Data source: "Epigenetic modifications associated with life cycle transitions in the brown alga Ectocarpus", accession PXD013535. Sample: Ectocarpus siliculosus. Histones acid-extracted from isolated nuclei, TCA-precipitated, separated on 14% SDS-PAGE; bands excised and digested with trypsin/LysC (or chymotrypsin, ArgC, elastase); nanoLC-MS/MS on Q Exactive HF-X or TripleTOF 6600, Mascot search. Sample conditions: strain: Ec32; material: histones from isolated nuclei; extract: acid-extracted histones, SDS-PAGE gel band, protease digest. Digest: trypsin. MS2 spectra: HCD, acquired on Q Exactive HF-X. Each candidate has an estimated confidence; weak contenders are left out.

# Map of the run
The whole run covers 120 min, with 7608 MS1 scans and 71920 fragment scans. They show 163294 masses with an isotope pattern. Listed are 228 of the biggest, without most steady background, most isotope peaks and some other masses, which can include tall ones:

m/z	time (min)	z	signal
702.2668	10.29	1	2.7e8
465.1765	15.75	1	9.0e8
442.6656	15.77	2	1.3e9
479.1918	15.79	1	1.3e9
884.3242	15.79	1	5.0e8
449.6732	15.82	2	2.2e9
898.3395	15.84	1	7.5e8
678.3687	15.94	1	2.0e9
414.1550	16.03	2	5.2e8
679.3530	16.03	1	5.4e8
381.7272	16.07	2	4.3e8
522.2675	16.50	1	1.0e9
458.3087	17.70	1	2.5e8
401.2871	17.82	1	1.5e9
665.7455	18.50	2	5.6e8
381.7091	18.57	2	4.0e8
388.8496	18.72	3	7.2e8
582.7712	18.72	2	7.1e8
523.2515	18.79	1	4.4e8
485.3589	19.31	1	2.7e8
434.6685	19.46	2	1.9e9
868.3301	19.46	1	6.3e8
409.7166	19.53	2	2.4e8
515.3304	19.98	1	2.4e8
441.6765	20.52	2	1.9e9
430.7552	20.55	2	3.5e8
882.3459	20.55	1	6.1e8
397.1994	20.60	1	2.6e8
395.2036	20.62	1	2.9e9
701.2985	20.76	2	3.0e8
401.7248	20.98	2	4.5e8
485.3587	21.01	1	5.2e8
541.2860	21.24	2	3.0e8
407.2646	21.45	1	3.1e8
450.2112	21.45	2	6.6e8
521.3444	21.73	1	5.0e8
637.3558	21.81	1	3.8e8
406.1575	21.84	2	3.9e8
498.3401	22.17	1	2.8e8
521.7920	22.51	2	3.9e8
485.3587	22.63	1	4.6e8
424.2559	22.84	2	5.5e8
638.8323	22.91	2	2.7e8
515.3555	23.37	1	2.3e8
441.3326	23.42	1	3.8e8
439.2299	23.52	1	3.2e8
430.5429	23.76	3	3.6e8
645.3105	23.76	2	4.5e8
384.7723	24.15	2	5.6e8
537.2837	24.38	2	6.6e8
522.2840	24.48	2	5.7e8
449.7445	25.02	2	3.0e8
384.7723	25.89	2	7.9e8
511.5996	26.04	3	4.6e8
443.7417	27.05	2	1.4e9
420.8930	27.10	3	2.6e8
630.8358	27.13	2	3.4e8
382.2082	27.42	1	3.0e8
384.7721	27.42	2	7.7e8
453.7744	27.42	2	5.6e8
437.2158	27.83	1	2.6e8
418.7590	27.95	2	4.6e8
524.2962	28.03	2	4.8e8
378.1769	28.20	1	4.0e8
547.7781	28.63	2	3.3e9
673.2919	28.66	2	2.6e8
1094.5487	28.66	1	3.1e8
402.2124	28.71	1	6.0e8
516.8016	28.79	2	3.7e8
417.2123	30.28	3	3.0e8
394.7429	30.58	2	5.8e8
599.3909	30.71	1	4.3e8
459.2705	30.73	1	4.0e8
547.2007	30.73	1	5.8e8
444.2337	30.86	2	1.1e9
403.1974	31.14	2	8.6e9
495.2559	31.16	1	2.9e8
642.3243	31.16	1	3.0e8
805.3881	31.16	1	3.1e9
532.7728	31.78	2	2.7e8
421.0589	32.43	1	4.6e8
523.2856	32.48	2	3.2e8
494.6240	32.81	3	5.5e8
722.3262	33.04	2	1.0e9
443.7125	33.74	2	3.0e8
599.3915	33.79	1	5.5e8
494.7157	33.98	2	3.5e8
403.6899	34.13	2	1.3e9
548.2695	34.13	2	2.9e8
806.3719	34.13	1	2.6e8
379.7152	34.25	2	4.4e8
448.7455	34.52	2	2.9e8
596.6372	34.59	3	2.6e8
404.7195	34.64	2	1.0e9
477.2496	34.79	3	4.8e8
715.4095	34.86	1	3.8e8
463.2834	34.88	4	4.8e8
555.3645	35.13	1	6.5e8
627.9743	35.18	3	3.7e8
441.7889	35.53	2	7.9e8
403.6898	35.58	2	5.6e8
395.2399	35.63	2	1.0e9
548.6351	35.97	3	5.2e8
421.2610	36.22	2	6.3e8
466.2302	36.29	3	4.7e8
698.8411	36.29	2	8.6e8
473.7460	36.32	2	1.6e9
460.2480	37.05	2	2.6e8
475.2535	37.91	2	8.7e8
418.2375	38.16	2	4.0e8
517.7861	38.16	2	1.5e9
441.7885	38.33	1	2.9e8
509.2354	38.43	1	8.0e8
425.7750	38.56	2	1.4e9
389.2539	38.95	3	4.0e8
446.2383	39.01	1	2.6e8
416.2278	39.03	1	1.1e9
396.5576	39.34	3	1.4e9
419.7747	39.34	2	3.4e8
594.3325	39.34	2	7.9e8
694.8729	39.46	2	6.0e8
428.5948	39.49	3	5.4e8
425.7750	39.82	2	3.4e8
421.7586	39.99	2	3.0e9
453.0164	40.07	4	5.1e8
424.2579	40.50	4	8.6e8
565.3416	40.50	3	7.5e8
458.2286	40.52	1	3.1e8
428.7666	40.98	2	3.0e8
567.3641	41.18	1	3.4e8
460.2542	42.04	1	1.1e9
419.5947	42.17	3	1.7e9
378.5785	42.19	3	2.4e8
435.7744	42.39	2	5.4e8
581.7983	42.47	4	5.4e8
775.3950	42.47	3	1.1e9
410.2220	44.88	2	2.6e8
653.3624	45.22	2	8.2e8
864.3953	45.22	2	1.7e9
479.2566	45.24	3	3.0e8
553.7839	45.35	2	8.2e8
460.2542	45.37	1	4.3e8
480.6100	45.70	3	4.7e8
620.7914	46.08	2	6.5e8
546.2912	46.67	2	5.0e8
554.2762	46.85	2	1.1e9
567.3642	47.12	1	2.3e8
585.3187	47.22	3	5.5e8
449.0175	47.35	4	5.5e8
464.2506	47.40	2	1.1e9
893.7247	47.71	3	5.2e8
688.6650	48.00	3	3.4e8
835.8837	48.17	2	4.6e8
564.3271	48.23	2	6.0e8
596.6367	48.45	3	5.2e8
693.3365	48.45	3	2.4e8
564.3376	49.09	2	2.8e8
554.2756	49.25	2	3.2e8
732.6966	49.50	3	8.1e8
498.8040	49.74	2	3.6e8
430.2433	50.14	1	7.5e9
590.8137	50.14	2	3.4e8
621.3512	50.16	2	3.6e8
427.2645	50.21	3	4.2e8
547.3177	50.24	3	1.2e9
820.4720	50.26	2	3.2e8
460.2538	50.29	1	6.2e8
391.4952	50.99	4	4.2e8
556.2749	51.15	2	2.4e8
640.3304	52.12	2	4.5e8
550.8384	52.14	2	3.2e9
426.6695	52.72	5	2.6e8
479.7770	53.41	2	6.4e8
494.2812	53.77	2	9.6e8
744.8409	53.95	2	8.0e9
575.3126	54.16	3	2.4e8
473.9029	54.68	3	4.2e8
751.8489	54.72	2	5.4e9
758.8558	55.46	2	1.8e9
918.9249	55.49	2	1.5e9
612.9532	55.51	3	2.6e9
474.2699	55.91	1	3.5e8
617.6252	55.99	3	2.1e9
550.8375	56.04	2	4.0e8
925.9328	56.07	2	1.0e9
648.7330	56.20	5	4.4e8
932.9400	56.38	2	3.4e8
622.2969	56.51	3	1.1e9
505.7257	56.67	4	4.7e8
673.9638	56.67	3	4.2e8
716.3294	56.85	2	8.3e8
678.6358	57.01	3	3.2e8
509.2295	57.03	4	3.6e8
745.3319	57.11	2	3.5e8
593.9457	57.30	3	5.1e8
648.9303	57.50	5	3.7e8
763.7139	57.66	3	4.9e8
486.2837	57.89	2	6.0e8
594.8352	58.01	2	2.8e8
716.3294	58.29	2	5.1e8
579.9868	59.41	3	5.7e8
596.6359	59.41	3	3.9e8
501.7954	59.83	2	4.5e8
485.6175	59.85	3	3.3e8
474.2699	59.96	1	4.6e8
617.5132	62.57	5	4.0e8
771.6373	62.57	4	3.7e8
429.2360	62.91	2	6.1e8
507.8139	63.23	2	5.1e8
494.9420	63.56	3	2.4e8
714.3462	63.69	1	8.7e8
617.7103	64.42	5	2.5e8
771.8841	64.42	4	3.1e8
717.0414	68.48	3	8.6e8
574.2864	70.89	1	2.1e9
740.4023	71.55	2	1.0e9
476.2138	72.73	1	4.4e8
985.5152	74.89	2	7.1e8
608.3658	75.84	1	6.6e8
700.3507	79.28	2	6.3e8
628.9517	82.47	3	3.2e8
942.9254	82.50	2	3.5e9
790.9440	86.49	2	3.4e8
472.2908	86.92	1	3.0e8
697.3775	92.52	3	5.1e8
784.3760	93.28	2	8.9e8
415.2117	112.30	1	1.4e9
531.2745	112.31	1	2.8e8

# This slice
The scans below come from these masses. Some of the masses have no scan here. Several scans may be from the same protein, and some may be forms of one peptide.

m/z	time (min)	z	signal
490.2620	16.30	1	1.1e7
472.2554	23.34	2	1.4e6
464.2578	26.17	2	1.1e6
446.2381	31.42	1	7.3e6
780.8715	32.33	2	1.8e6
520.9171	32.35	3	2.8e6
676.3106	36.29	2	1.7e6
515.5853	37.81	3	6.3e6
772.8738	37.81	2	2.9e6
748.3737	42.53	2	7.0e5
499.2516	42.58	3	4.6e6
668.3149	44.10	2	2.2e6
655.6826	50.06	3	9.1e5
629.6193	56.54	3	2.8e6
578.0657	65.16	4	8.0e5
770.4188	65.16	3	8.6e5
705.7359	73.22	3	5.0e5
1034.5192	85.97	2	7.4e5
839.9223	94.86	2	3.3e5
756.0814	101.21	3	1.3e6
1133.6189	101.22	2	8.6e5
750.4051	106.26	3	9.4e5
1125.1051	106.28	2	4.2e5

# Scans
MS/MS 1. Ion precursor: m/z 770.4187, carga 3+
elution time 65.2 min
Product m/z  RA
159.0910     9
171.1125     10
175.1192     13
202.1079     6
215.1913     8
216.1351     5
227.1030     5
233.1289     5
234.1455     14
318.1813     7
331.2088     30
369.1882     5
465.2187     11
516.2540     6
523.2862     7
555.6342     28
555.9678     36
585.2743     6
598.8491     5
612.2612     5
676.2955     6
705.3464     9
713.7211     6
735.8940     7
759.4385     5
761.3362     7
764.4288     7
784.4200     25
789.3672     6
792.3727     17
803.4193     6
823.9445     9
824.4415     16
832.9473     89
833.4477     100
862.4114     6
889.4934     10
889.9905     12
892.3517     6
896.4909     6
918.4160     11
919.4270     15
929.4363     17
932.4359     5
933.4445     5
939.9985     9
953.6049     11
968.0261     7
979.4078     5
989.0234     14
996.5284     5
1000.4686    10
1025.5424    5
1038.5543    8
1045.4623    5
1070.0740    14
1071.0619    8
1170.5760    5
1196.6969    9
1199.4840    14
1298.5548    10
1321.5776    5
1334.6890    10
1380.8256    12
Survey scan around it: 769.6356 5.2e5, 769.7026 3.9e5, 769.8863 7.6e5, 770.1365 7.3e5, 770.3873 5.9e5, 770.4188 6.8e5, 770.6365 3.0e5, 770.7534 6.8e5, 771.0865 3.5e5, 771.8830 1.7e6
Assigned peaks: [(234.1455, "y2 +SK"), (705.3464, "y7"), (792.3727, "y8 +S"), (929.4363, "y9 +H"), (465.2187, "y9++"), (1000.4686, "y10 +A"), (1170.5760, "y12 +GL"), (833.4477, "y16++"), (939.9985, "y18++ +GR"), (996.5284, "y19++ +I"), (1070.0740, "y20++ +F"), (713.7211, "y20+++"), (171.1125, "b2 +AV"), (318.1813, "b3 +F"), (953.6049, "b9"), (1196.6969, "b11 +WG"), (598.8491, "b11++"), (1380.8256, "b13 +LA"), (759.4385, "b14++ +H"), (989.0234, "b19++"), (1038.5543, "b20++ +V"), (216.1351, "y2-H2O"), (824.4415, "y16-H2O++"), (764.4288, "prec-H2O+++"), (159.0910, "Imm-W")]
Best hit: AVFIGRPVLWGLAHSGEEGVSK
Certainty: firm, 99%
Protein: Glycolate Oxidase (GOX, D8LDI6)

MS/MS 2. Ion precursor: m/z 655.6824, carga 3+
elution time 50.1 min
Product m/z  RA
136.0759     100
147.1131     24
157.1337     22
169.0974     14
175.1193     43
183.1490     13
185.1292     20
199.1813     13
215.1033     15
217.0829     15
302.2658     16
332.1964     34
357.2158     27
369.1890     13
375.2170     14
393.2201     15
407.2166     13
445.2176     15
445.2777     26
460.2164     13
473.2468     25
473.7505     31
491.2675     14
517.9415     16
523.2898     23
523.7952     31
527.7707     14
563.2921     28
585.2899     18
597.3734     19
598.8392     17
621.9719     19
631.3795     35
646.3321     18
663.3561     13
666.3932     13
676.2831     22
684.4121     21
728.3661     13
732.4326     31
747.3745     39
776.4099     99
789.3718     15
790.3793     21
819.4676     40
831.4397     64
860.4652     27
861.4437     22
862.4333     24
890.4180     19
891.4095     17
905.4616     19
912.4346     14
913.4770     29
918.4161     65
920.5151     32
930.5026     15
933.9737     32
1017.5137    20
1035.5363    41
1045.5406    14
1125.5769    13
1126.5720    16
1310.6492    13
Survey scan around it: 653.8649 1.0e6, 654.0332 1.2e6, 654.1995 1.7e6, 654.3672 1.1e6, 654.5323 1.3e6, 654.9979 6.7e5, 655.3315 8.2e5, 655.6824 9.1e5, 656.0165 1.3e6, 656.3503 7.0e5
Assigned peaks: [(147.1131, "y1 +K"), (332.1964, "y3 +GQ"), (445.2777, "y4 +L"), (631.3795, "y6 +SV"), (732.4326, "y7 +T"), (819.4676, "y8 +S"), (920.5151, "y9 +T"), (1035.5363, "y10 +D"), (597.3734, "b5"), (684.4121, "b6 +S"), (831.4397, "b7 +M(+15.99)"), (930.5026, "b8 +V"), (1045.5406, "b9 +D"), (1017.5137, "y10-H2O"), (666.3932, "b6-H2O"), (407.2166, "b7-H2O++"), (913.4770, "b8-NH3"), (199.1813, "a2"), (357.2158, "int(SVLG)")]
Best hit: ILRDVSM(+15.99)VDTSTSVLGQK
Certainty: firm, 99%
Protein: Glycolate Oxidase (GOX, D8LDI6)

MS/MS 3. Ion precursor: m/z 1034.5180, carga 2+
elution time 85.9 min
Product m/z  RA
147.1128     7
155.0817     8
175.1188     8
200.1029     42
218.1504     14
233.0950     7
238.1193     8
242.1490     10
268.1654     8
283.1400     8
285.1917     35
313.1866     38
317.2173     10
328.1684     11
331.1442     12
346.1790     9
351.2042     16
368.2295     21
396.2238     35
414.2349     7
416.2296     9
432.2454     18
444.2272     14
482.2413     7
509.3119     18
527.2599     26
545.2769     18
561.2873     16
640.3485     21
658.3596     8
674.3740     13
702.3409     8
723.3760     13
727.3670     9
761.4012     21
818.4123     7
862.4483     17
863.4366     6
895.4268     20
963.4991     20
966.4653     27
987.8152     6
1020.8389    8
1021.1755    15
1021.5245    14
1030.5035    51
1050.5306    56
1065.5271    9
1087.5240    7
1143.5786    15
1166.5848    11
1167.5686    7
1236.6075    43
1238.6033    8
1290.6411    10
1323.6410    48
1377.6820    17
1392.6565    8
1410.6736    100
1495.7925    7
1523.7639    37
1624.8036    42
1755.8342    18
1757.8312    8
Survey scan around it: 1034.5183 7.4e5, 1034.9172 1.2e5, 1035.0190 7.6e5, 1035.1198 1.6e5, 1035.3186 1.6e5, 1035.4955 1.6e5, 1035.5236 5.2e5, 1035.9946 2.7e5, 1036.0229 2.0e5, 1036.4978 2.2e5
Assigned peaks: [(147.1128, "y1 +K"), (218.1504, "y2 +A"), (317.2173, "y3 +V"), (432.2454, "y4 +D"), (561.2873, "y5 +E"), (674.3740, "y6 +L"), (761.4012, "y7 +S"), (862.4483, "y8 +T"), (963.4991, "y9 +T"), (1050.5306, "y10 +S"), (1236.6075, "y11 +W"), (1323.6410, "y12 +S"), (1410.6736, "y13 +S"), (1523.7639, "y14 +L"), (1624.8036, "y15 +T"), (1755.8342, "y16 +M"), (200.1029, "b3 +AGA"), (313.1866, "b4 +L"), (444.2272, "b5 +M"), (545.2769, "b6 +T"), (658.3596, "b7 +L"), (414.2349, "y4-H2O"), (1392.6565, "y13-H2O"), (527.2599, "b6-H2O"), (640.3485, "b7-H2O"), (1087.5240, "b11-H2O"), (285.1917, "a4"), (416.2296, "a5"), (233.0950, "int(MT)"), (242.1490, "int(GAL)"), (328.1684, "int(LMT-H2O)"), (346.1790, "int(LMT)")]
Best hit: AGALMTLSSWSTTSLEDVAK
Certainty: firm, 99%
Protein: Glycolate Oxidase (GOX, D8LDI6)

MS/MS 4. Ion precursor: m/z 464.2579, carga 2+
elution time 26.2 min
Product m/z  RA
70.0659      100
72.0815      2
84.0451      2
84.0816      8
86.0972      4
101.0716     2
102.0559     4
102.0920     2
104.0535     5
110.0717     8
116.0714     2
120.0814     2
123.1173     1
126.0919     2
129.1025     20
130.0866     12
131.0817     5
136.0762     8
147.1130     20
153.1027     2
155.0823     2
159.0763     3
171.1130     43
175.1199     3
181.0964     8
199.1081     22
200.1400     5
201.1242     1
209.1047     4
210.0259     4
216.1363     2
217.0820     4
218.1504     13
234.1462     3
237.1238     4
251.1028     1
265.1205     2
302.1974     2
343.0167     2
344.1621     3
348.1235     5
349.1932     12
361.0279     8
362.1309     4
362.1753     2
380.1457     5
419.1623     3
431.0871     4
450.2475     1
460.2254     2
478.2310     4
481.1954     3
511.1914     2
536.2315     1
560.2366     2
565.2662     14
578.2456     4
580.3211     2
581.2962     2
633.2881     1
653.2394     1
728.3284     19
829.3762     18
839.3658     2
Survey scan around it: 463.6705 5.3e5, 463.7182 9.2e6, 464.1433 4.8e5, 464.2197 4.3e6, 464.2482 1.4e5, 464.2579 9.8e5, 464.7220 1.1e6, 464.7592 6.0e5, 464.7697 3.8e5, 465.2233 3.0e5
Assigned peaks: [(147.1130, "y1 +K"), (234.1462, "y2 +S"), (209.1047, "b2 +HA"), (450.2475, "b4 +QL"), (581.2962, "b5 +M"), (129.1025, "y1-H2O"), (130.0866, "y1-NH3"), (216.1363, "y2-H2O"), (84.0451, "Imm-Q-NH3"), (84.0816, "Imm-K-NH3"), (86.0972, "Imm-L/I"), (101.0716, "Imm-Q"), (104.0535, "Imm-M"), (110.0717, "Imm-H")]
Best hit: HAQLMLSK
Certainty: good, 90%
Protein: Glycolate Oxidase (GOX, D8LDI6)
Likely also present: PTYSEMAK, charge 2, m/z 463.72; its peaks: b2 199.1081, y2 218.1504, y3 349.1932, b3 362.1753, y5 565.2662, b5 578.2456, y6 728.3284, y7 829.3762

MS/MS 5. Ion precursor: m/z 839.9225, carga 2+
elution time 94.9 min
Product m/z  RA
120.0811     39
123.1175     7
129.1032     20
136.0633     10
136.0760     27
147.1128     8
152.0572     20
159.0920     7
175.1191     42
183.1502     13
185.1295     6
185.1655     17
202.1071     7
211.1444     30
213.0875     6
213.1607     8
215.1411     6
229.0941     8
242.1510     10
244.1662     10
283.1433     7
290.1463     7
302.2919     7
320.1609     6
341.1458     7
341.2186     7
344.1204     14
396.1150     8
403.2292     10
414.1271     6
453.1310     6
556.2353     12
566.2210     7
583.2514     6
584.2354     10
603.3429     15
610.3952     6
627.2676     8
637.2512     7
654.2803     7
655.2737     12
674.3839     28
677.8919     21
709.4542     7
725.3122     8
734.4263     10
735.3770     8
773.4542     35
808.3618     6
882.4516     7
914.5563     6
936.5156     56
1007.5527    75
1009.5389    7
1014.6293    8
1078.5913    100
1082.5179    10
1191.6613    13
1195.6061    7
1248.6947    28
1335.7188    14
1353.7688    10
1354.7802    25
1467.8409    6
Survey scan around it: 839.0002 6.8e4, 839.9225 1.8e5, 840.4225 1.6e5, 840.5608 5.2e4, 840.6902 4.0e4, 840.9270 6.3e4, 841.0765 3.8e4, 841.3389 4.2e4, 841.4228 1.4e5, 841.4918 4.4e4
Assigned peaks: [(175.1191, "y1 +R"), (290.1463, "y2 +D"), (403.2292, "y3 +I"), (603.3429, "y5 +SL"), (674.3839, "y6 +A"), (773.4542, "y7 +V"), (936.5156, "y8 +Y"), (1007.5527, "y9 +A"), (1078.5913, "y10 +A"), (1248.6947, "y12 +GL"), (1335.7188, "y13 +S"), (229.0941, "b3 +GGN"), (344.1204, "b4 +D"), (414.1271, "b5-NH3"), (583.2514, "b7-H2O"), (584.2354, "b7-NH3"), (654.2803, "b8-H2O"), (655.2737, "b8-NH3"), (185.1295, "int(LA)"), (242.1510, "int(GLA)"), (136.0760, "Imm-Y")]
Best hit: GGNDSGLAAYVASLIDR
Certainty: firm, 99%
Protein: Glycolate Oxidase (GOX, D8LDI6)

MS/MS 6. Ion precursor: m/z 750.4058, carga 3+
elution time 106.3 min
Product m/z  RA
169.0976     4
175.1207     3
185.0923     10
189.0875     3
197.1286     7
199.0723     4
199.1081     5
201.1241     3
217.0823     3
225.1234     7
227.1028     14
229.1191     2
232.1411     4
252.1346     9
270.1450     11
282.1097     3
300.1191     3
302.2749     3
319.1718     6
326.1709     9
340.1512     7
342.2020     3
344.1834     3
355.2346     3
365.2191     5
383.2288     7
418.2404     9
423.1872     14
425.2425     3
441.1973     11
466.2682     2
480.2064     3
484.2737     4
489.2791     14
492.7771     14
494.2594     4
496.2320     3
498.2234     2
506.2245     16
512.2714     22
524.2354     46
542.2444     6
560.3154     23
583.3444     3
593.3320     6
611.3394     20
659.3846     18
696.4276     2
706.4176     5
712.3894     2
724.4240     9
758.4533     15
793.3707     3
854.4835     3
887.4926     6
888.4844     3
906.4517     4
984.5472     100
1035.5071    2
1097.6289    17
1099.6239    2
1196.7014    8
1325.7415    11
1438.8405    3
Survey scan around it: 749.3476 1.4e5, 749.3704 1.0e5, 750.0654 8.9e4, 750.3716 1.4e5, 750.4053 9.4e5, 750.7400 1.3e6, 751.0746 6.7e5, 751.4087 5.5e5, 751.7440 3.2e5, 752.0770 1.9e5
Assigned peaks: [(175.1207, "y1 +R"), (232.1411, "y2 +G"), (319.1718, "y3 +S"), (418.2404, "y4 +V"), (489.2791, "y5 +A"), (560.3154, "y6 +A"), (659.3846, "y7 +V"), (758.4533, "y8 +V"), (887.4926, "y9 +E"), (984.5472, "y10 +P"), (492.7771, "y10++"), (1097.6289, "y11 +L"), (1196.7014, "y12 +V"), (1325.7415, "y13 +E"), (1438.8405, "y14 +I"), (854.4835, "y17++ +PAT"), (225.1234, "b2 +(-17.03)-QL"), (340.1512, "b3 +D"), (441.1973, "b4 +T"), (542.2444, "b5 +T"), (423.1872, "b4-H2O"), (524.2354, "b5-H2O"), (793.3707, "b8-H2O"), (906.4517, "b9-H2O"), (1035.5071, "b10-H2O"), (197.1286, "a2"), (169.0976, "int(PA)"), (189.0875, "int(DT-CO)"), (199.0723, "int(DT-H2O)"), (199.1081, "int(TP)"), (201.1241, "int(LD-CO)"), (217.0823, "int(DT)"), (227.1028, "int(PE)"), (229.1191, "int(LD)"), (252.1346, "int(TPA-H2O)"), (270.1450, "int(TPA)"), (326.1709, "int(PEV)"), (342.2020, "int(IEV)"), (344.1834, "int(TIE)"), (383.2288, "int(PATI)"), (425.2425, "int(PEVV)"), (512.2714, "int(PATIE)"), (611.3394, "int(PATIEV)")]
Best hit: (-17.03)-QLDTTPATIEVLPEVVAAVSGR
Certainty: firm, 99%
Protein: Glycolate Oxidase (GOX, D8LDI6)

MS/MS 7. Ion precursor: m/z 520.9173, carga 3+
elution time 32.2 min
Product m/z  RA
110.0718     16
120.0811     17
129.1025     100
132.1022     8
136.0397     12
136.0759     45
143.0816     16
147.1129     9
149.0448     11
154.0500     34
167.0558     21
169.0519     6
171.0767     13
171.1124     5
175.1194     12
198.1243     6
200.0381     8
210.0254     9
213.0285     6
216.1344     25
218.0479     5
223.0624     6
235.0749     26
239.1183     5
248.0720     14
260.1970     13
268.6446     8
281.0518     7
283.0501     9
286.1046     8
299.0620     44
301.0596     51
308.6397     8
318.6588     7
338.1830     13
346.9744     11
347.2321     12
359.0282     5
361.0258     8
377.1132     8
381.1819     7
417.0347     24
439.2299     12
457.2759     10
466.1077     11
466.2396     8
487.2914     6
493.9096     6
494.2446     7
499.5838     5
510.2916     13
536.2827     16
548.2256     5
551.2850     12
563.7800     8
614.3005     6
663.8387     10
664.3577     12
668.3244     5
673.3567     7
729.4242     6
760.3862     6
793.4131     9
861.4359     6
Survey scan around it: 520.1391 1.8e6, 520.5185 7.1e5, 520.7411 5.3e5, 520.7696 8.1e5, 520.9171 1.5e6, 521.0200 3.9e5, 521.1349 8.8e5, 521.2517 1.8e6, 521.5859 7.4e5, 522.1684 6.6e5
Assigned peaks: [(132.1022, "y1 +L"), (260.1970, "y2 +K"), (347.2321, "y3 +S"), (510.2916, "y4 +Y"), (673.3567, "y5 +Y"), (760.3862, "y6 +S"), (861.4359, "y7 +T"), (563.7800, "y9++ +HQ"), (614.3005, "y10++ +T"), (663.8387, "y11++ +V"), (235.0749, "b2 +SM(+15.99)"), (171.0767, "b2-CH4SO"), (499.5838, "prec-CH4SO+++"), (338.1830, "int(VTH)"), (466.2396, "int(VTHQ)"), (110.0718, "Imm-H"), (136.0759, "Imm-Y")]
Best hit: SM(+15.99)VTHQTSYYSKL
Certainty: firm, 99%
Protein: Glycolate Oxidase (GOX, D8LDI6)

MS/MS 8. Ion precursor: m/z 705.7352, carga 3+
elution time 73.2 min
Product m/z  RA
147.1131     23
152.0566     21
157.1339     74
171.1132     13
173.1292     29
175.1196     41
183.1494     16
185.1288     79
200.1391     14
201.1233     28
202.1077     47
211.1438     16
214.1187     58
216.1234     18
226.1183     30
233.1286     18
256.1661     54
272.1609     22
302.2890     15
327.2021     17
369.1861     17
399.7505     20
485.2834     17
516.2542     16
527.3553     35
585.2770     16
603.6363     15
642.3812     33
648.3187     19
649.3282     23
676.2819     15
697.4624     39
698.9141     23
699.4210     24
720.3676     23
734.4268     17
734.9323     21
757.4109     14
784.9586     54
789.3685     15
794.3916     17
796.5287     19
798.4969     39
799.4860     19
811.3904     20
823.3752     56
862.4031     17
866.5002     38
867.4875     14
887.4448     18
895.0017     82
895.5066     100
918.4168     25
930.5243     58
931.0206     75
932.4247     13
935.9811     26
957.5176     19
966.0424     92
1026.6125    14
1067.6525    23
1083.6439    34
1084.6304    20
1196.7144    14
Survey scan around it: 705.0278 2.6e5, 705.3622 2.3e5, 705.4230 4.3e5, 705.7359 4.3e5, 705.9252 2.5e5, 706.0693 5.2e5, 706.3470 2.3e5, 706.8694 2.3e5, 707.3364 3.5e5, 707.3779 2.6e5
Assigned peaks: [(175.1196, "y1 +R"), (798.4969, "y7"), (399.7505, "y7++"), (642.3812, "y12++"), (698.9141, "y13++ +L"), (734.4268, "y14++ +A"), (784.9586, "y15++ +T"), (866.5002, "y16++ +Y"), (895.0017, "y17++ +G"), (930.5243, "y18++ +A"), (966.0424, "y19++ +A"), (185.1288, "b2 +AL"), (256.1661, "b3 +A"), (327.2021, "b4 +A"), (895.5066, "y8-H2O"), (957.5176, "y19-NH3++"), (157.1339, "a2"), (171.1132, "int(AV)"), (173.1292, "int(VT-CO)"), (201.1233, "int(VT)"), (272.1609, "int(AVT)"), (699.4210, "y13++ M+1"), (734.9323, "y14++ M+1"), (931.0206, "y18++ M+1")]
Best hit: ALAAGYTALAVTVDTPVLGRR
Certainty: firm, 99%
Protein: Glycolate Oxidase (GOX, D8LDI6)

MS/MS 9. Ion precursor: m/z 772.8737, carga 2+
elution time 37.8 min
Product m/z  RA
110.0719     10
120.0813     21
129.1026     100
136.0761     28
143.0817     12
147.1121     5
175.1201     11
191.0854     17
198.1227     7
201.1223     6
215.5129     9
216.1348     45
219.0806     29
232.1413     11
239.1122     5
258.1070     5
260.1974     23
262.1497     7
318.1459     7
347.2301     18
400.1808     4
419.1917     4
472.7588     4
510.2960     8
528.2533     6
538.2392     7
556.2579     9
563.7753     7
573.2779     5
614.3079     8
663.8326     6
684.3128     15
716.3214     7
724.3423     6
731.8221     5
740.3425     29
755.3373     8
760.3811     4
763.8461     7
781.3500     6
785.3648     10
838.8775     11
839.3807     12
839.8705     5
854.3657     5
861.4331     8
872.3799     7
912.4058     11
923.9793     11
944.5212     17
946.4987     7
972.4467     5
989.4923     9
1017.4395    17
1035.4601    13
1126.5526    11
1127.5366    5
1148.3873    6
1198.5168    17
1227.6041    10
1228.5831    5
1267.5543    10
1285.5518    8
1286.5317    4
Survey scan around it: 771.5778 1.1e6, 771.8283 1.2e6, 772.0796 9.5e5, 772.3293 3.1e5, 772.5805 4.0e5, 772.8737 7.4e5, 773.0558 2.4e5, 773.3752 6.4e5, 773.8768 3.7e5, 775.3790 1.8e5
Against scan 7, the neutral mass is about 16.00 Da lighter. Recurring here: scan 7's y2, y3, y4, y6, y7, y9++, y10++ and y11++. Shifted by that mass: scan 7's b2 to 219.0806.
Assigned peaks: [(260.1974, "y2 +KL"), (347.2301, "y3 +S"), (510.2960, "y4 +Y"), (760.3811, "y6 +SY"), (861.4331, "y7 +T"), (989.4923, "y8 +Q"), (1126.5526, "y9 +H"), (563.7753, "y9++"), (1227.6041, "y10 +T"), (614.3079, "y10++"), (663.8326, "y11++ +V"), (219.0806, "b2 +SM"), (318.1459, "b3 +V"), (419.1917, "b4 +T"), (556.2579, "b5 +H"), (684.3128, "b6 +Q"), (785.3648, "b7 +T"), (872.3799, "b8 +S"), (1035.4601, "b9 +Y"), (1198.5168, "b10 +Y"), (1285.5518, "b11 +S"), (538.2392, "b5-H2O"), (854.3657, "b8-H2O"), (1017.4395, "b9-H2O"), (1267.5543, "b11-H2O"), (191.0854, "a2"), (198.1227, "int(SK-H2O)"), (201.1223, "int(VT)"), (216.1348, "int(SK)"), (239.1122, "int(TH)"), (110.0719, "Imm-H"), (136.0761, "Imm-Y")]
Best hit: SMVTHQTSYYSKL
Certainty: firm, 99%
Protein: Glycolate Oxidase (GOX, D8LDI6)

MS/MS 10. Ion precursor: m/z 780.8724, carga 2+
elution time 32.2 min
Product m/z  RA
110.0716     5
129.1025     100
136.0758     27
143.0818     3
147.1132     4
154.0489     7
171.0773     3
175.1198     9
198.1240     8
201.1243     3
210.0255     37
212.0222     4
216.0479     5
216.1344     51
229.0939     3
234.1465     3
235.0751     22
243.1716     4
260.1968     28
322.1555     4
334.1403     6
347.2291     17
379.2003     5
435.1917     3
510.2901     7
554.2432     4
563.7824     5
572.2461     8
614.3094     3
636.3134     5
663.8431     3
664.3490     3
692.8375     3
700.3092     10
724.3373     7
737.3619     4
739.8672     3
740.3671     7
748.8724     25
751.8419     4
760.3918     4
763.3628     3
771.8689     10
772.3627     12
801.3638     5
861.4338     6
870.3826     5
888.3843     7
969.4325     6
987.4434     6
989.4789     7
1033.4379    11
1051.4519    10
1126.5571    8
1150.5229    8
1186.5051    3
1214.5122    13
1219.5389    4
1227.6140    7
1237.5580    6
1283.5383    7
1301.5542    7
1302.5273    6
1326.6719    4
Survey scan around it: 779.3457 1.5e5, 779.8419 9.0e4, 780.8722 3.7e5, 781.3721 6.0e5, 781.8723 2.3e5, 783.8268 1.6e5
Same neutral mass as scan 7, at another charge and at about the same time. Recurring here: that scan's y2, y3, y4, y6, y7, y9++, y10++ and y11++.
Assigned peaks: [(260.1968, "y2 +KL"), (347.2291, "y3 +S"), (510.2901, "y4 +Y"), (760.3918, "y6 +SY"), (861.4338, "y7 +T"), (989.4789, "y8 +Q"), (1126.5571, "y9 +H"), (563.7824, "y9++"), (1227.6140, "y10 +T"), (614.3094, "y10++"), (1326.6719, "y11 +V"), (663.8431, "y11++"), (737.3619, "y12++ +M(+15.99)"), (235.0751, "b2 +SM(+15.99)"), (334.1403, "b3 +V"), (435.1917, "b4 +T"), (572.2461, "b5 +H"), (700.3092, "b6 +Q"), (801.3638, "b7 +T"), (888.3843, "b8 +S"), (1051.4519, "b9 +Y"), (1214.5122, "b10 +Y"), (1301.5542, "b11 +S"), (243.1716, "y2-NH3"), (171.0773, "b2-CH4SO"), (554.2432, "b5-H2O"), (636.3134, "b6-CH4SO"), (870.3826, "b8-H2O"), (1033.4379, "b9-H2O"), (1150.5229, "b10-CH4SO"), (1237.5580, "b11-CH4SO"), (1283.5383, "b11-H2O"), (748.8724, "prec-CH4SO++"), (771.8689, "prec-H2O++"), (772.3627, "prec-NH3++"), (198.1240, "int(SK-H2O)"), (201.1243, "int(VT)"), (216.1344, "int(SK)"), (379.2003, "int(YSK)"), (110.0716, "Imm-H"), (136.0758, "Imm-Y"), (664.3490, "y11++ M+1")]
Best hit: SM(+15.99)VTHQTSYYSKL
Certainty: firm, 99%
Protein: Glycolate Oxidase (GOX, D8LDI6)

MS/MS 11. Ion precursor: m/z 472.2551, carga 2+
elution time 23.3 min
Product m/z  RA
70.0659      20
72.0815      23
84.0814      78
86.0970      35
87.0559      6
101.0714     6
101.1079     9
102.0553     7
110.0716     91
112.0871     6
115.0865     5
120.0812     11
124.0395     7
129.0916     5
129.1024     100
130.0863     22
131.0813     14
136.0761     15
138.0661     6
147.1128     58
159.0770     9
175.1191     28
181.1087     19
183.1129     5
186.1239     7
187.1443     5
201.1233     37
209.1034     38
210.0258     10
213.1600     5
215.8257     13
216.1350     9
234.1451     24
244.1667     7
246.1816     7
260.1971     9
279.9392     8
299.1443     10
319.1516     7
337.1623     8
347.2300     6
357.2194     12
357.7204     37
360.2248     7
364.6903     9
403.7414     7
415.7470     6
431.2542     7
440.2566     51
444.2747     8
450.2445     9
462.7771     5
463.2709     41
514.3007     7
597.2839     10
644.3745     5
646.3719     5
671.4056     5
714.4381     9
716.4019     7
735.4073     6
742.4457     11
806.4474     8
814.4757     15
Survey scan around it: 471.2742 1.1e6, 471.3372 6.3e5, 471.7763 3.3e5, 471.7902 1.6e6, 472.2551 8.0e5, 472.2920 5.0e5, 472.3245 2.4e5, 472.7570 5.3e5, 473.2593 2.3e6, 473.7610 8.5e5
Relative to scan 4, the neutral mass is about 15.99 Da heavier. The peaks in common include that scan's b2, b4, y1 and y2. Moved by the same mass: that scan's b5 to 597.2839.
Assigned peaks: [(147.1128, "y1 +K"), (234.1451, "y2 +S"), (347.2300, "y3 +L"), (735.4073, "y6 +QLM(+15.99)"), (806.4474, "y7 +A"), (209.1034, "b2 +HA"), (337.1623, "b3 +Q"), (450.2445, "b4 +L"), (597.2839, "b5 +M(+15.99)"), (299.1443, "b5++"), (129.1024, "y1-H2O"), (130.0863, "y1-NH3"), (216.1350, "y2-H2O"), (671.4056, "y6-CH4SO"), (742.4457, "y7-CH4SO"), (319.1516, "b3-H2O"), (646.3719, "b6-CH4SO"), (181.1087, "a2"), (440.2566, "prec-CH4SO++"), (84.0814, "Imm-K-NH3"), (86.0970, "Imm-L/I"), (101.0714, "Imm-Q"), (101.1079, "Imm-K"), (110.0716, "Imm-H")]
Best hit: HAQLM(+15.99)LSK
Certainty: firm, 99%
Protein: Glycolate Oxidase (GOX, D8LDI6)

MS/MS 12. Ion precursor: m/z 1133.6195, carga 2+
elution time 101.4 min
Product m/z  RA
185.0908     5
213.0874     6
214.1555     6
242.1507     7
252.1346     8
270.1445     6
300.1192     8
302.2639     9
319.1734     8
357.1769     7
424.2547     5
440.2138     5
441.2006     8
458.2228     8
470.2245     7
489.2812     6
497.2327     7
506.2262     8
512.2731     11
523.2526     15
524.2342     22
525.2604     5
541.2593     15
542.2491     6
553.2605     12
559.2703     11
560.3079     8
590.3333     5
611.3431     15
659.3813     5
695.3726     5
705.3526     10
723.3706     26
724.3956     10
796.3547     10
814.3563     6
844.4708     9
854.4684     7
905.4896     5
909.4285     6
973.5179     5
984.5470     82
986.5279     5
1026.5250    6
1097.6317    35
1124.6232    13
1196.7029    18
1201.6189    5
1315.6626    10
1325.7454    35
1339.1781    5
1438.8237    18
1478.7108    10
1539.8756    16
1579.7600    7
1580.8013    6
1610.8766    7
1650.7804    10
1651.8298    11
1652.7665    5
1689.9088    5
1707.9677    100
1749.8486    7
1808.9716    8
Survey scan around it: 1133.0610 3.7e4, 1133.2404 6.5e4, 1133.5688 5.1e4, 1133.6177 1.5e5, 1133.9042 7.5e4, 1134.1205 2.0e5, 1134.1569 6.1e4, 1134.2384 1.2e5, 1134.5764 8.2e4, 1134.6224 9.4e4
Against scan 6, the neutral mass is about 17.03 Da heavier. The peaks in common include that scan's y5, y6, y7, y10, y11, y12, y13 and y14. Moved by the same mass: scan 6's b2 to 242.1507, b3 to 357.1769, b4 to 458.2228, b5 to 559.2703.
Assigned peaks: [(319.1734, "y3 +SGR"), (489.2812, "y5 +AV"), (560.3079, "y6 +A"), (659.3813, "y7 +V"), (984.5470, "y10 +PEV"), (1097.6317, "y11 +L"), (1196.7029, "y12 +V"), (1325.7454, "y13 +E"), (1438.8237, "y14 +I"), (1539.8756, "y15 +T"), (1707.9677, "y17 +PA"), (242.1507, "b2 +QL"), (357.1769, "b3 +D"), (458.2228, "b4 +T"), (559.2703, "b5 +T"), (590.3333, "y12-NH3++"), (440.2138, "b4-H2O"), (441.2006, "b4-NH3"), (541.2593, "b5-H2O"), (542.2491, "b5-NH3"), (1689.9088, "b16-NH3"), (214.1555, "a2"), (1124.6232, "prec-H2O++"), (252.1346, "int(TPA-H2O)"), (270.1445, "int(TPA)"), (512.2731, "int(PATIE)"), (611.3431, "int(PATIEV)")]
Best hit: QLDTTPATIEVLPEVVAAVSGR
Certainty: firm, 99%
Protein: Glycolate Oxidase (GOX, D8LDI6)

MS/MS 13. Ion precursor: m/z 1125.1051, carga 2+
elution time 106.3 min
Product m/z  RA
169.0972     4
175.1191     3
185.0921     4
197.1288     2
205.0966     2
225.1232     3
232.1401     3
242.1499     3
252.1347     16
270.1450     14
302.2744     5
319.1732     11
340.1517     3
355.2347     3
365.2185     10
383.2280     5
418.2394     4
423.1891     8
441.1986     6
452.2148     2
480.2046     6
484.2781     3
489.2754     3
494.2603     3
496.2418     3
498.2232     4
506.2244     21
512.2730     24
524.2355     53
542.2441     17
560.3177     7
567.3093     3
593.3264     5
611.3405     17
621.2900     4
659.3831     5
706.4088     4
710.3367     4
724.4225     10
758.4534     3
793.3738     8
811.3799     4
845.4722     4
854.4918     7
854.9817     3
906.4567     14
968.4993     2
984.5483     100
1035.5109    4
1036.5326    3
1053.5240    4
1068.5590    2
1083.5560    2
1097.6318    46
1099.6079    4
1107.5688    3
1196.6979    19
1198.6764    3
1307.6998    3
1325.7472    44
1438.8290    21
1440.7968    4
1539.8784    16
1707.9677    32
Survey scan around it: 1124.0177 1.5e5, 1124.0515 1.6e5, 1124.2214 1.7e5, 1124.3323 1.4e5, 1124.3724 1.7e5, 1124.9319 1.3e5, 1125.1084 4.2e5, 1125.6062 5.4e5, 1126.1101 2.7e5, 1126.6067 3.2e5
Same neutral mass as scan 6, at another charge and at about the same time. Shared peaks include that scan's y7, y8, y10, y11, y12, y13, y14 and y17++.
Assigned peaks: [(175.1191, "y1 +R"), (232.1401, "y2 +G"), (319.1732, "y3 +S"), (418.2394, "y4 +V"), (489.2754, "y5 +A"), (560.3177, "y6 +A"), (659.3831, "y7 +V"), (758.4534, "y8 +V"), (984.5483, "y10 +PE"), (1097.6318, "y11 +L"), (1196.6979, "y12 +V"), (1325.7472, "y13 +E"), (1438.8290, "y14 +I"), (1539.8784, "y15 +T"), (1707.9677, "y17 +PA"), (854.4918, "y17++"), (225.1232, "b2 +(-17.03)-QL"), (340.1517, "b3 +D"), (441.1986, "b4 +T"), (542.2441, "b5 +T"), (710.3367, "b7 +PA"), (811.3799, "b8 +T"), (1053.5240, "b10 +IE"), (845.4722, "y17-H2O++"), (423.1891, "b4-H2O"), (524.2355, "b5-H2O"), (621.2900, "b6-H2O"), (793.3738, "b8-H2O"), (906.4567, "b9-H2O"), (1035.5109, "b10-H2O"), (197.1288, "a2"), (169.0972, "int(PA)"), (242.1499, "int(VAA)"), (252.1347, "int(TPA-H2O)"), (270.1450, "int(TPA)"), (383.2280, "int(PATI)"), (512.2730, "int(PATIE)"), (611.3405, "int(PATIEV)")]
Best hit: (-17.03)-QLDTTPATIEVLPEVVAAVSGR
Certainty: firm, 99%
Protein: Glycolate Oxidase (GOX, D8LDI6)

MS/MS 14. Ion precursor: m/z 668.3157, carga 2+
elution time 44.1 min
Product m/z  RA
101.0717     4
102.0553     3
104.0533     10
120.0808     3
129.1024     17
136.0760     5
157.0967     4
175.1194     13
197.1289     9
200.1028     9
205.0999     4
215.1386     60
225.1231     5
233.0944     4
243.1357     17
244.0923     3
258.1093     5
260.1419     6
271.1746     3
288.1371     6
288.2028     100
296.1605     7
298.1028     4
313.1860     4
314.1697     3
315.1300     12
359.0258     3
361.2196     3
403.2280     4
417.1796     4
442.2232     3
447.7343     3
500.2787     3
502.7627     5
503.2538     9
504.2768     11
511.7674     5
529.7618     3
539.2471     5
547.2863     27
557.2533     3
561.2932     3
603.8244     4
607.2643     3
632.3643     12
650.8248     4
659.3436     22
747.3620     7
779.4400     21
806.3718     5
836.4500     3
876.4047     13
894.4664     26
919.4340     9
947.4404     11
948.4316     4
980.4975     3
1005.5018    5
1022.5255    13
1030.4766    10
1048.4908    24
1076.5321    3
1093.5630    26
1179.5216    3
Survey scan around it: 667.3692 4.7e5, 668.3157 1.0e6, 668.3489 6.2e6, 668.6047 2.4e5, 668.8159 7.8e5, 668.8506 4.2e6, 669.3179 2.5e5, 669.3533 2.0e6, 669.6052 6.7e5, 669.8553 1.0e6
Assigned peaks: [(175.1194, "y1 +R"), (361.2196, "y3 +SV"), (561.2932, "y5 +AE"), (747.3620, "y7 +DA"), (876.4047, "y8 +E"), (947.4404, "y9 +A"), (1048.4908, "y10 +T"), (1179.5216, "y11 +M"), (157.0967, "b2 +GV"), (288.1371, "b3 +M"), (1030.4766, "y10-H2O"), (129.1024, "a2"), (260.1419, "a3"), (258.1093, "int(DAA)"), (102.0553, "Imm-E"), (104.0533, "Imm-M")]
Best hit: GVMTAEDAAESVR
Certainty: firm, 99%
Protein: Glycolate Oxidase (GOX, D8LDI6)

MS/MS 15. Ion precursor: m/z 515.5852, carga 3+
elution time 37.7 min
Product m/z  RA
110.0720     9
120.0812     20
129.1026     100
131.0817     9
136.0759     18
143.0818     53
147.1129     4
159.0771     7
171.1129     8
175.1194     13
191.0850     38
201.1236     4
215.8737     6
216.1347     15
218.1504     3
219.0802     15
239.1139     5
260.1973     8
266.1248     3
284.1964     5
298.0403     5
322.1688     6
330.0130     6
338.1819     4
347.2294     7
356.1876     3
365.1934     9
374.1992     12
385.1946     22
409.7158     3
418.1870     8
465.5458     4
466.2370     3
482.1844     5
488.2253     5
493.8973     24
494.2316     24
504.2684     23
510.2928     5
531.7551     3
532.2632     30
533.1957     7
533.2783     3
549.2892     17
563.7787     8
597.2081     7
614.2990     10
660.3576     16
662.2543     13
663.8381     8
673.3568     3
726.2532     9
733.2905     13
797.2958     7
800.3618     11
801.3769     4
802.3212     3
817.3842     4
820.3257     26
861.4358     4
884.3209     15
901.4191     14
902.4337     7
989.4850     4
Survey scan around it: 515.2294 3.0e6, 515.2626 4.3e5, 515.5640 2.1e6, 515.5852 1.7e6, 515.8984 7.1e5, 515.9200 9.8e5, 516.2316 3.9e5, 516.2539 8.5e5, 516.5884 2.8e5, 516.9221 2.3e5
Same neutral mass as scan 9, in a different charge state and at about the same time. Shared peaks include scan 9's b2, y2, y3, y4, y7, y9++, y10++ and y11++.
Assigned peaks: [(260.1973, "y2 +KL"), (347.2294, "y3 +S"), (510.2928, "y4 +Y"), (673.3568, "y5 +Y"), (861.4358, "y7 +TS"), (563.7787, "y9++ +HQ"), (614.2990, "y10++ +T"), (663.8381, "y11++ +V"), (219.0802, "b2 +SM"), (191.0850, "a2"), (110.0720, "Imm-H"), (136.0759, "Imm-Y")]
Best hit: SMVTHQTSYYSKL
Certainty: firm, 99%
Protein: Glycolate Oxidase (GOX, D8LDI6)

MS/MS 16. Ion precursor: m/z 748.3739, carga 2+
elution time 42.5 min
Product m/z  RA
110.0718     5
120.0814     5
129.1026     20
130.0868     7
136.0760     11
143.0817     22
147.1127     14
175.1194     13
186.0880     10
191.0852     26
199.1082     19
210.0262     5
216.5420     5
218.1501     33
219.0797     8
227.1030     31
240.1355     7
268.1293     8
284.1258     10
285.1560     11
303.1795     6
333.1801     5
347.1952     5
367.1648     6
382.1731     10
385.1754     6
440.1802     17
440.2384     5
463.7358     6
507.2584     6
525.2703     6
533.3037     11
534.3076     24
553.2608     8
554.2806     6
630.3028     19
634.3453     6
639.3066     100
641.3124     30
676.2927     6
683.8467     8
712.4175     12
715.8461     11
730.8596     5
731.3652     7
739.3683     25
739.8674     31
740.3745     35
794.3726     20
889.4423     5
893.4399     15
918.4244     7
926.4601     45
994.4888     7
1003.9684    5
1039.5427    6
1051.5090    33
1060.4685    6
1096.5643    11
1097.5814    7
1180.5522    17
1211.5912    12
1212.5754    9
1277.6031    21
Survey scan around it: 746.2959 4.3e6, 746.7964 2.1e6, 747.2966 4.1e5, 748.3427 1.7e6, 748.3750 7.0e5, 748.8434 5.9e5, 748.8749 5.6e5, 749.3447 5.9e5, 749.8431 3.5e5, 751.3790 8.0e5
Assigned peaks: [(175.1194, "y1 +R"), (303.1795, "y3 +GA"), (440.2384, "y4 +H"), (554.2806, "y5 +N"), (641.3124, "y6 +S"), (740.3745, "y7 +V"), (926.4601, "y8 +W"), (463.7358, "y8++"), (1039.5427, "y9 +I"), (1096.5643, "y10 +G"), (1211.5912, "y11 +D"), (186.0880, "b2 +QG"), (285.1560, "b3 +V"), (268.1293, "b3-NH3"), (382.1731, "b4-H2O"), (440.1802, "b5-NH3"), (553.2608, "b6-NH3"), (739.3683, "prec-H2O++"), (739.8674, "prec-NH3++"), (110.0718, "Imm-H")]
Best hit: QGVDGIWVSNHGAR
Certainty: firm, 99%
Protein: Glycolate Oxidase (GOX, D8LDI6)
Likely also present: SMPEGTVC(+57.02)SSIEAK, charge 2, m/z 748.34; its peaks: y1 147.1127, y2 218.1501, b2 219.0797, y3 347.1952, y6 634.3453, y7 794.3726, y8 893.4399, y9 994.4888, y10 1051.5090, y11 1180.5522, y12 1277.6031

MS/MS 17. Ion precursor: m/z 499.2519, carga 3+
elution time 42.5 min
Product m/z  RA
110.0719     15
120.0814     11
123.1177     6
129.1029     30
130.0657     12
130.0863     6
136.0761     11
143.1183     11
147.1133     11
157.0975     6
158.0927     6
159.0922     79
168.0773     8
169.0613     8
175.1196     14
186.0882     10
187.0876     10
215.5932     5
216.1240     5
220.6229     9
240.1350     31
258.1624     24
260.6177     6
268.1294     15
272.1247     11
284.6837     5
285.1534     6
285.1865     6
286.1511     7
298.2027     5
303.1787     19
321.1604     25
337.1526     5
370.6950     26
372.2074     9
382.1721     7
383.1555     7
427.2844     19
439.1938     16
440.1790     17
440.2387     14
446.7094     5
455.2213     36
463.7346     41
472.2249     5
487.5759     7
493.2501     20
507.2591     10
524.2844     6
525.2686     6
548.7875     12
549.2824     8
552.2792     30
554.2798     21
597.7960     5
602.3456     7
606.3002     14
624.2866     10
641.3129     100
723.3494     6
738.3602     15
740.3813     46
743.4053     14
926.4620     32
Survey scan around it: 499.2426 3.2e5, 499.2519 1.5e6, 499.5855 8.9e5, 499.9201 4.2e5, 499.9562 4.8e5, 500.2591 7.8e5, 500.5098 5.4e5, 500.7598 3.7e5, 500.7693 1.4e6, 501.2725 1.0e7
The same neutral mass as scan 16, in a different charge state and at about the same time. Shared peaks include that scan's y1, y3, y4, y5, y6, y7, y8 and y8++.
Assigned peaks: [(175.1196, "y1 +R"), (303.1787, "y3 +GA"), (440.2387, "y4 +H"), (220.6229, "y4++"), (554.2798, "y5 +N"), (641.3129, "y6 +S"), (321.1604, "y6++"), (740.3813, "y7 +V"), (370.6950, "y7++"), (926.4620, "y8 +W"), (463.7346, "y8++"), (548.7875, "y10++ +GI"), (606.3002, "y11++ +D"), (186.0882, "b2 +QG"), (285.1534, "b3 +V"), (286.1511, "y3-NH3"), (624.2866, "y6-NH3"), (723.3494, "y7-NH3"), (455.2213, "y8-NH3++"), (168.0773, "b2-H2O"), (169.0613, "b2-NH3"), (268.1294, "b3-NH3"), (382.1721, "b4-H2O"), (383.1555, "b4-NH3"), (439.1938, "b5-H2O"), (440.1790, "b5-NH3"), (552.2792, "b6-H2O"), (738.3602, "b7-H2O"), (158.0927, "a2"), (493.2501, "prec-H2O+++"), (129.1029, "int(GV-CO)"), (157.0975, "int(GV)"), (272.1247, "int(GVD)"), (110.0719, "Imm-H"), (159.0922, "Imm-W")]
Best hit: QGVDGIWVSNHGAR
Certainty: firm, 99%
Protein: Glycolate Oxidase (GOX, D8LDI6)

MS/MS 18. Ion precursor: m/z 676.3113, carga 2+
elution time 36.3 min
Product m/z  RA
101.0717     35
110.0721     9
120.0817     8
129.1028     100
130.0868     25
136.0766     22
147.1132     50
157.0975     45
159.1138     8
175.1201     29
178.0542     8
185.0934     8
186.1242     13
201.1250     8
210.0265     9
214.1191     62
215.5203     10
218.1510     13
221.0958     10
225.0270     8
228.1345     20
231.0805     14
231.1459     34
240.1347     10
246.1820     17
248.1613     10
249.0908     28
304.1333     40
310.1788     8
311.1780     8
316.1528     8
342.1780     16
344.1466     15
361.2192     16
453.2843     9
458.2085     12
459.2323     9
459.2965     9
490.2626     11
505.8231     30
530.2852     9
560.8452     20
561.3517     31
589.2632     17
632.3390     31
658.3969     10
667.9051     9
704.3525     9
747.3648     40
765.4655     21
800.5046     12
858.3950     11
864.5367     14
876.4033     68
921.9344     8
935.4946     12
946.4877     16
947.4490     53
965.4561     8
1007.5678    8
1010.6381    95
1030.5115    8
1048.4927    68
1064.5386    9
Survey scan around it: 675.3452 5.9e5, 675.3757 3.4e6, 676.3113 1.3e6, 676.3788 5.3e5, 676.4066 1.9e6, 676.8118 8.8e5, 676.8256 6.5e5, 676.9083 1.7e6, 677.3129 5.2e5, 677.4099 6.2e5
Against scan 14, the neutral mass is about 15.99 Da heavier. The peaks in common include scan 14's b2, y1, y3, y7, y8, y9 and y10. Shifted by that mass: scan 14's b3 to 304.1333.
Assigned peaks: [(175.1201, "y1 +R"), (361.2192, "y3 +SV"), (490.2626, "y4 +E"), (632.3390, "y6 +AA"), (747.3648, "y7 +D"), (876.4033, "y8 +E"), (947.4490, "y9 +A"), (1048.4927, "y10 +T"), (157.0975, "b2 +GV"), (304.1333, "b3 +M(+15.99)"), (858.3950, "y8-H2O"), (589.2632, "y11-H2O++"), (240.1347, "b3-CH4SO"), (458.2085, "b5-H2O"), (129.1028, "a2"), (316.1528, "int(ESV)")]
Best hit: GVM(+15.99)TAEDAAESVR
Certainty: firm, 99%
Protein: Glycolate Oxidase (GOX, D8LDI6)
Likely also present: GGVQPLNKVNVVK, charge 2, m/z 676.41; its peaks: y1 147.1132, b3 214.1191, y2 246.1820, b4 342.1780, y4 459.2965, y7 800.5046, b10 1007.5678, y9 1010.6381

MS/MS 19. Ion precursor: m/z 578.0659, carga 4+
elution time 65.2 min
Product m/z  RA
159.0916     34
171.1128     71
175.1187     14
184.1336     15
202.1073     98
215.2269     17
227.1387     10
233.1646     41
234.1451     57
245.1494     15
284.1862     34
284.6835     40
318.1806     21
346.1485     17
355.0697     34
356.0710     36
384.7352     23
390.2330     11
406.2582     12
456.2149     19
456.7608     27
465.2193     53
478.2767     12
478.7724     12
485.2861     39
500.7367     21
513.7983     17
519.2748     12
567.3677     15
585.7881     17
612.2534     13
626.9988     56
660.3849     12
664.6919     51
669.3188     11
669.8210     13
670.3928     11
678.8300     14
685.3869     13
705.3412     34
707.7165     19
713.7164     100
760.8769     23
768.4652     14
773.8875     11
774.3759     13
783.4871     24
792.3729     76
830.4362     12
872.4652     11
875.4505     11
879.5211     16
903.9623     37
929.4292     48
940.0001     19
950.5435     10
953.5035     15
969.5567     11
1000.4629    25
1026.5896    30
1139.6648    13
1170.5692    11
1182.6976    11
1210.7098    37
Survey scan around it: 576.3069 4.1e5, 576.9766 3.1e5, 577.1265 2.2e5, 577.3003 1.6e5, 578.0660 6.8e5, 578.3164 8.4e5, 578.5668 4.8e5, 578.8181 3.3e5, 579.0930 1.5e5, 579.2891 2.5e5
Same neutral mass as scan 1, in a different charge state and at about the same time. Recurring here: scan 1's y7, y8, y9, y9++, y10, y12, y18++ and y20+++.
Assigned peaks: [(234.1451, "y2 +SK"), (390.2330, "y4 +GV"), (519.2748, "y5 +E"), (705.3412, "y7 +GE"), (792.3729, "y8 +S"), (929.4292, "y9 +H"), (465.2193, "y9++"), (1000.4629, "y10 +A"), (500.7367, "y10++"), (1170.5692, "y12 +GL"), (585.7881, "y12++"), (678.8300, "y13++ +W"), (940.0001, "y18++"), (626.9988, "y18+++"), (664.6919, "y19+++ +I"), (713.7164, "y20+++ +F"), (171.1128, "b2 +AV"), (318.1806, "b3 +F"), (1139.6648, "b10"), (456.2149, "y9-H2O++"), (669.8210, "y13-H2O++"), (159.0916, "Imm-W")]
Best hit: AVFIGRPVLWGLAHSGEEGVSK
Certainty: firm, 99%
Protein: Glycolate Oxidase (GOX, D8LDI6)

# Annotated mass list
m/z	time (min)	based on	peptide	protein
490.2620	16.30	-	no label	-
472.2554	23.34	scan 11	HAQLM(+15.99)LSK	GOX
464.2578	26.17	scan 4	HAQLMLSK	GOX
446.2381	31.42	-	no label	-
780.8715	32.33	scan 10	SM(+15.99)VTHQTSYYSKL	GOX
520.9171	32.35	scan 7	SM(+15.99)VTHQTSYYSKL	GOX
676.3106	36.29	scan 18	GVM(+15.99)TAEDAAESVR	GOX
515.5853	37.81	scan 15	SMVTHQTSYYSKL	GOX
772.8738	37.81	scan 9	SMVTHQTSYYSKL	GOX
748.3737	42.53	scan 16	QGVDGIWVSNHGAR	GOX
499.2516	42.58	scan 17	QGVDGIWVSNHGAR	GOX
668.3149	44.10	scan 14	GVMTAEDAAESVR	GOX
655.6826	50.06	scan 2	ILRDVSM(+15.99)VDTSTSVLGQK	GOX
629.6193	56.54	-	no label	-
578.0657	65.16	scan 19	AVFIGRPVLWGLAHSGEEGVSK	GOX
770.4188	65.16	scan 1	AVFIGRPVLWGLAHSGEEGVSK	GOX
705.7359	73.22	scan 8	ALAAGYTALAVTVDTPVLGRR	GOX
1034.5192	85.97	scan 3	AGALMTLSSWSTTSLEDVAK	GOX
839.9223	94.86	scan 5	GGNDSGLAAYVASLIDR	GOX
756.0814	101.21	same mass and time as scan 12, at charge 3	QLDTTPATIEVLPEVVAAVSGR	GOX
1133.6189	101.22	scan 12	QLDTTPATIEVLPEVVAAVSGR	GOX
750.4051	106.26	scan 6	(-17.03)-QLDTTPATIEVLPEVVAAVSGR	GOX
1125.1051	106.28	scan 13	(-17.03)-QLDTTPATIEVLPEVVAAVSGR	GOX

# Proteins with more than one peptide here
- Scans 1, 2, 3, 4, 5, 6, 7, 8, 9, 10, 11, 12, 13, 14, 15, 16, 17, 18 and 19: 10 peptides of Glycolate Oxidase (GOX, D8LDI6). These scans cover residues 35-42, 74-91, 122-141, 169-189, 222-238, 261-309, 334-355 and 382-394 of its 394 residues.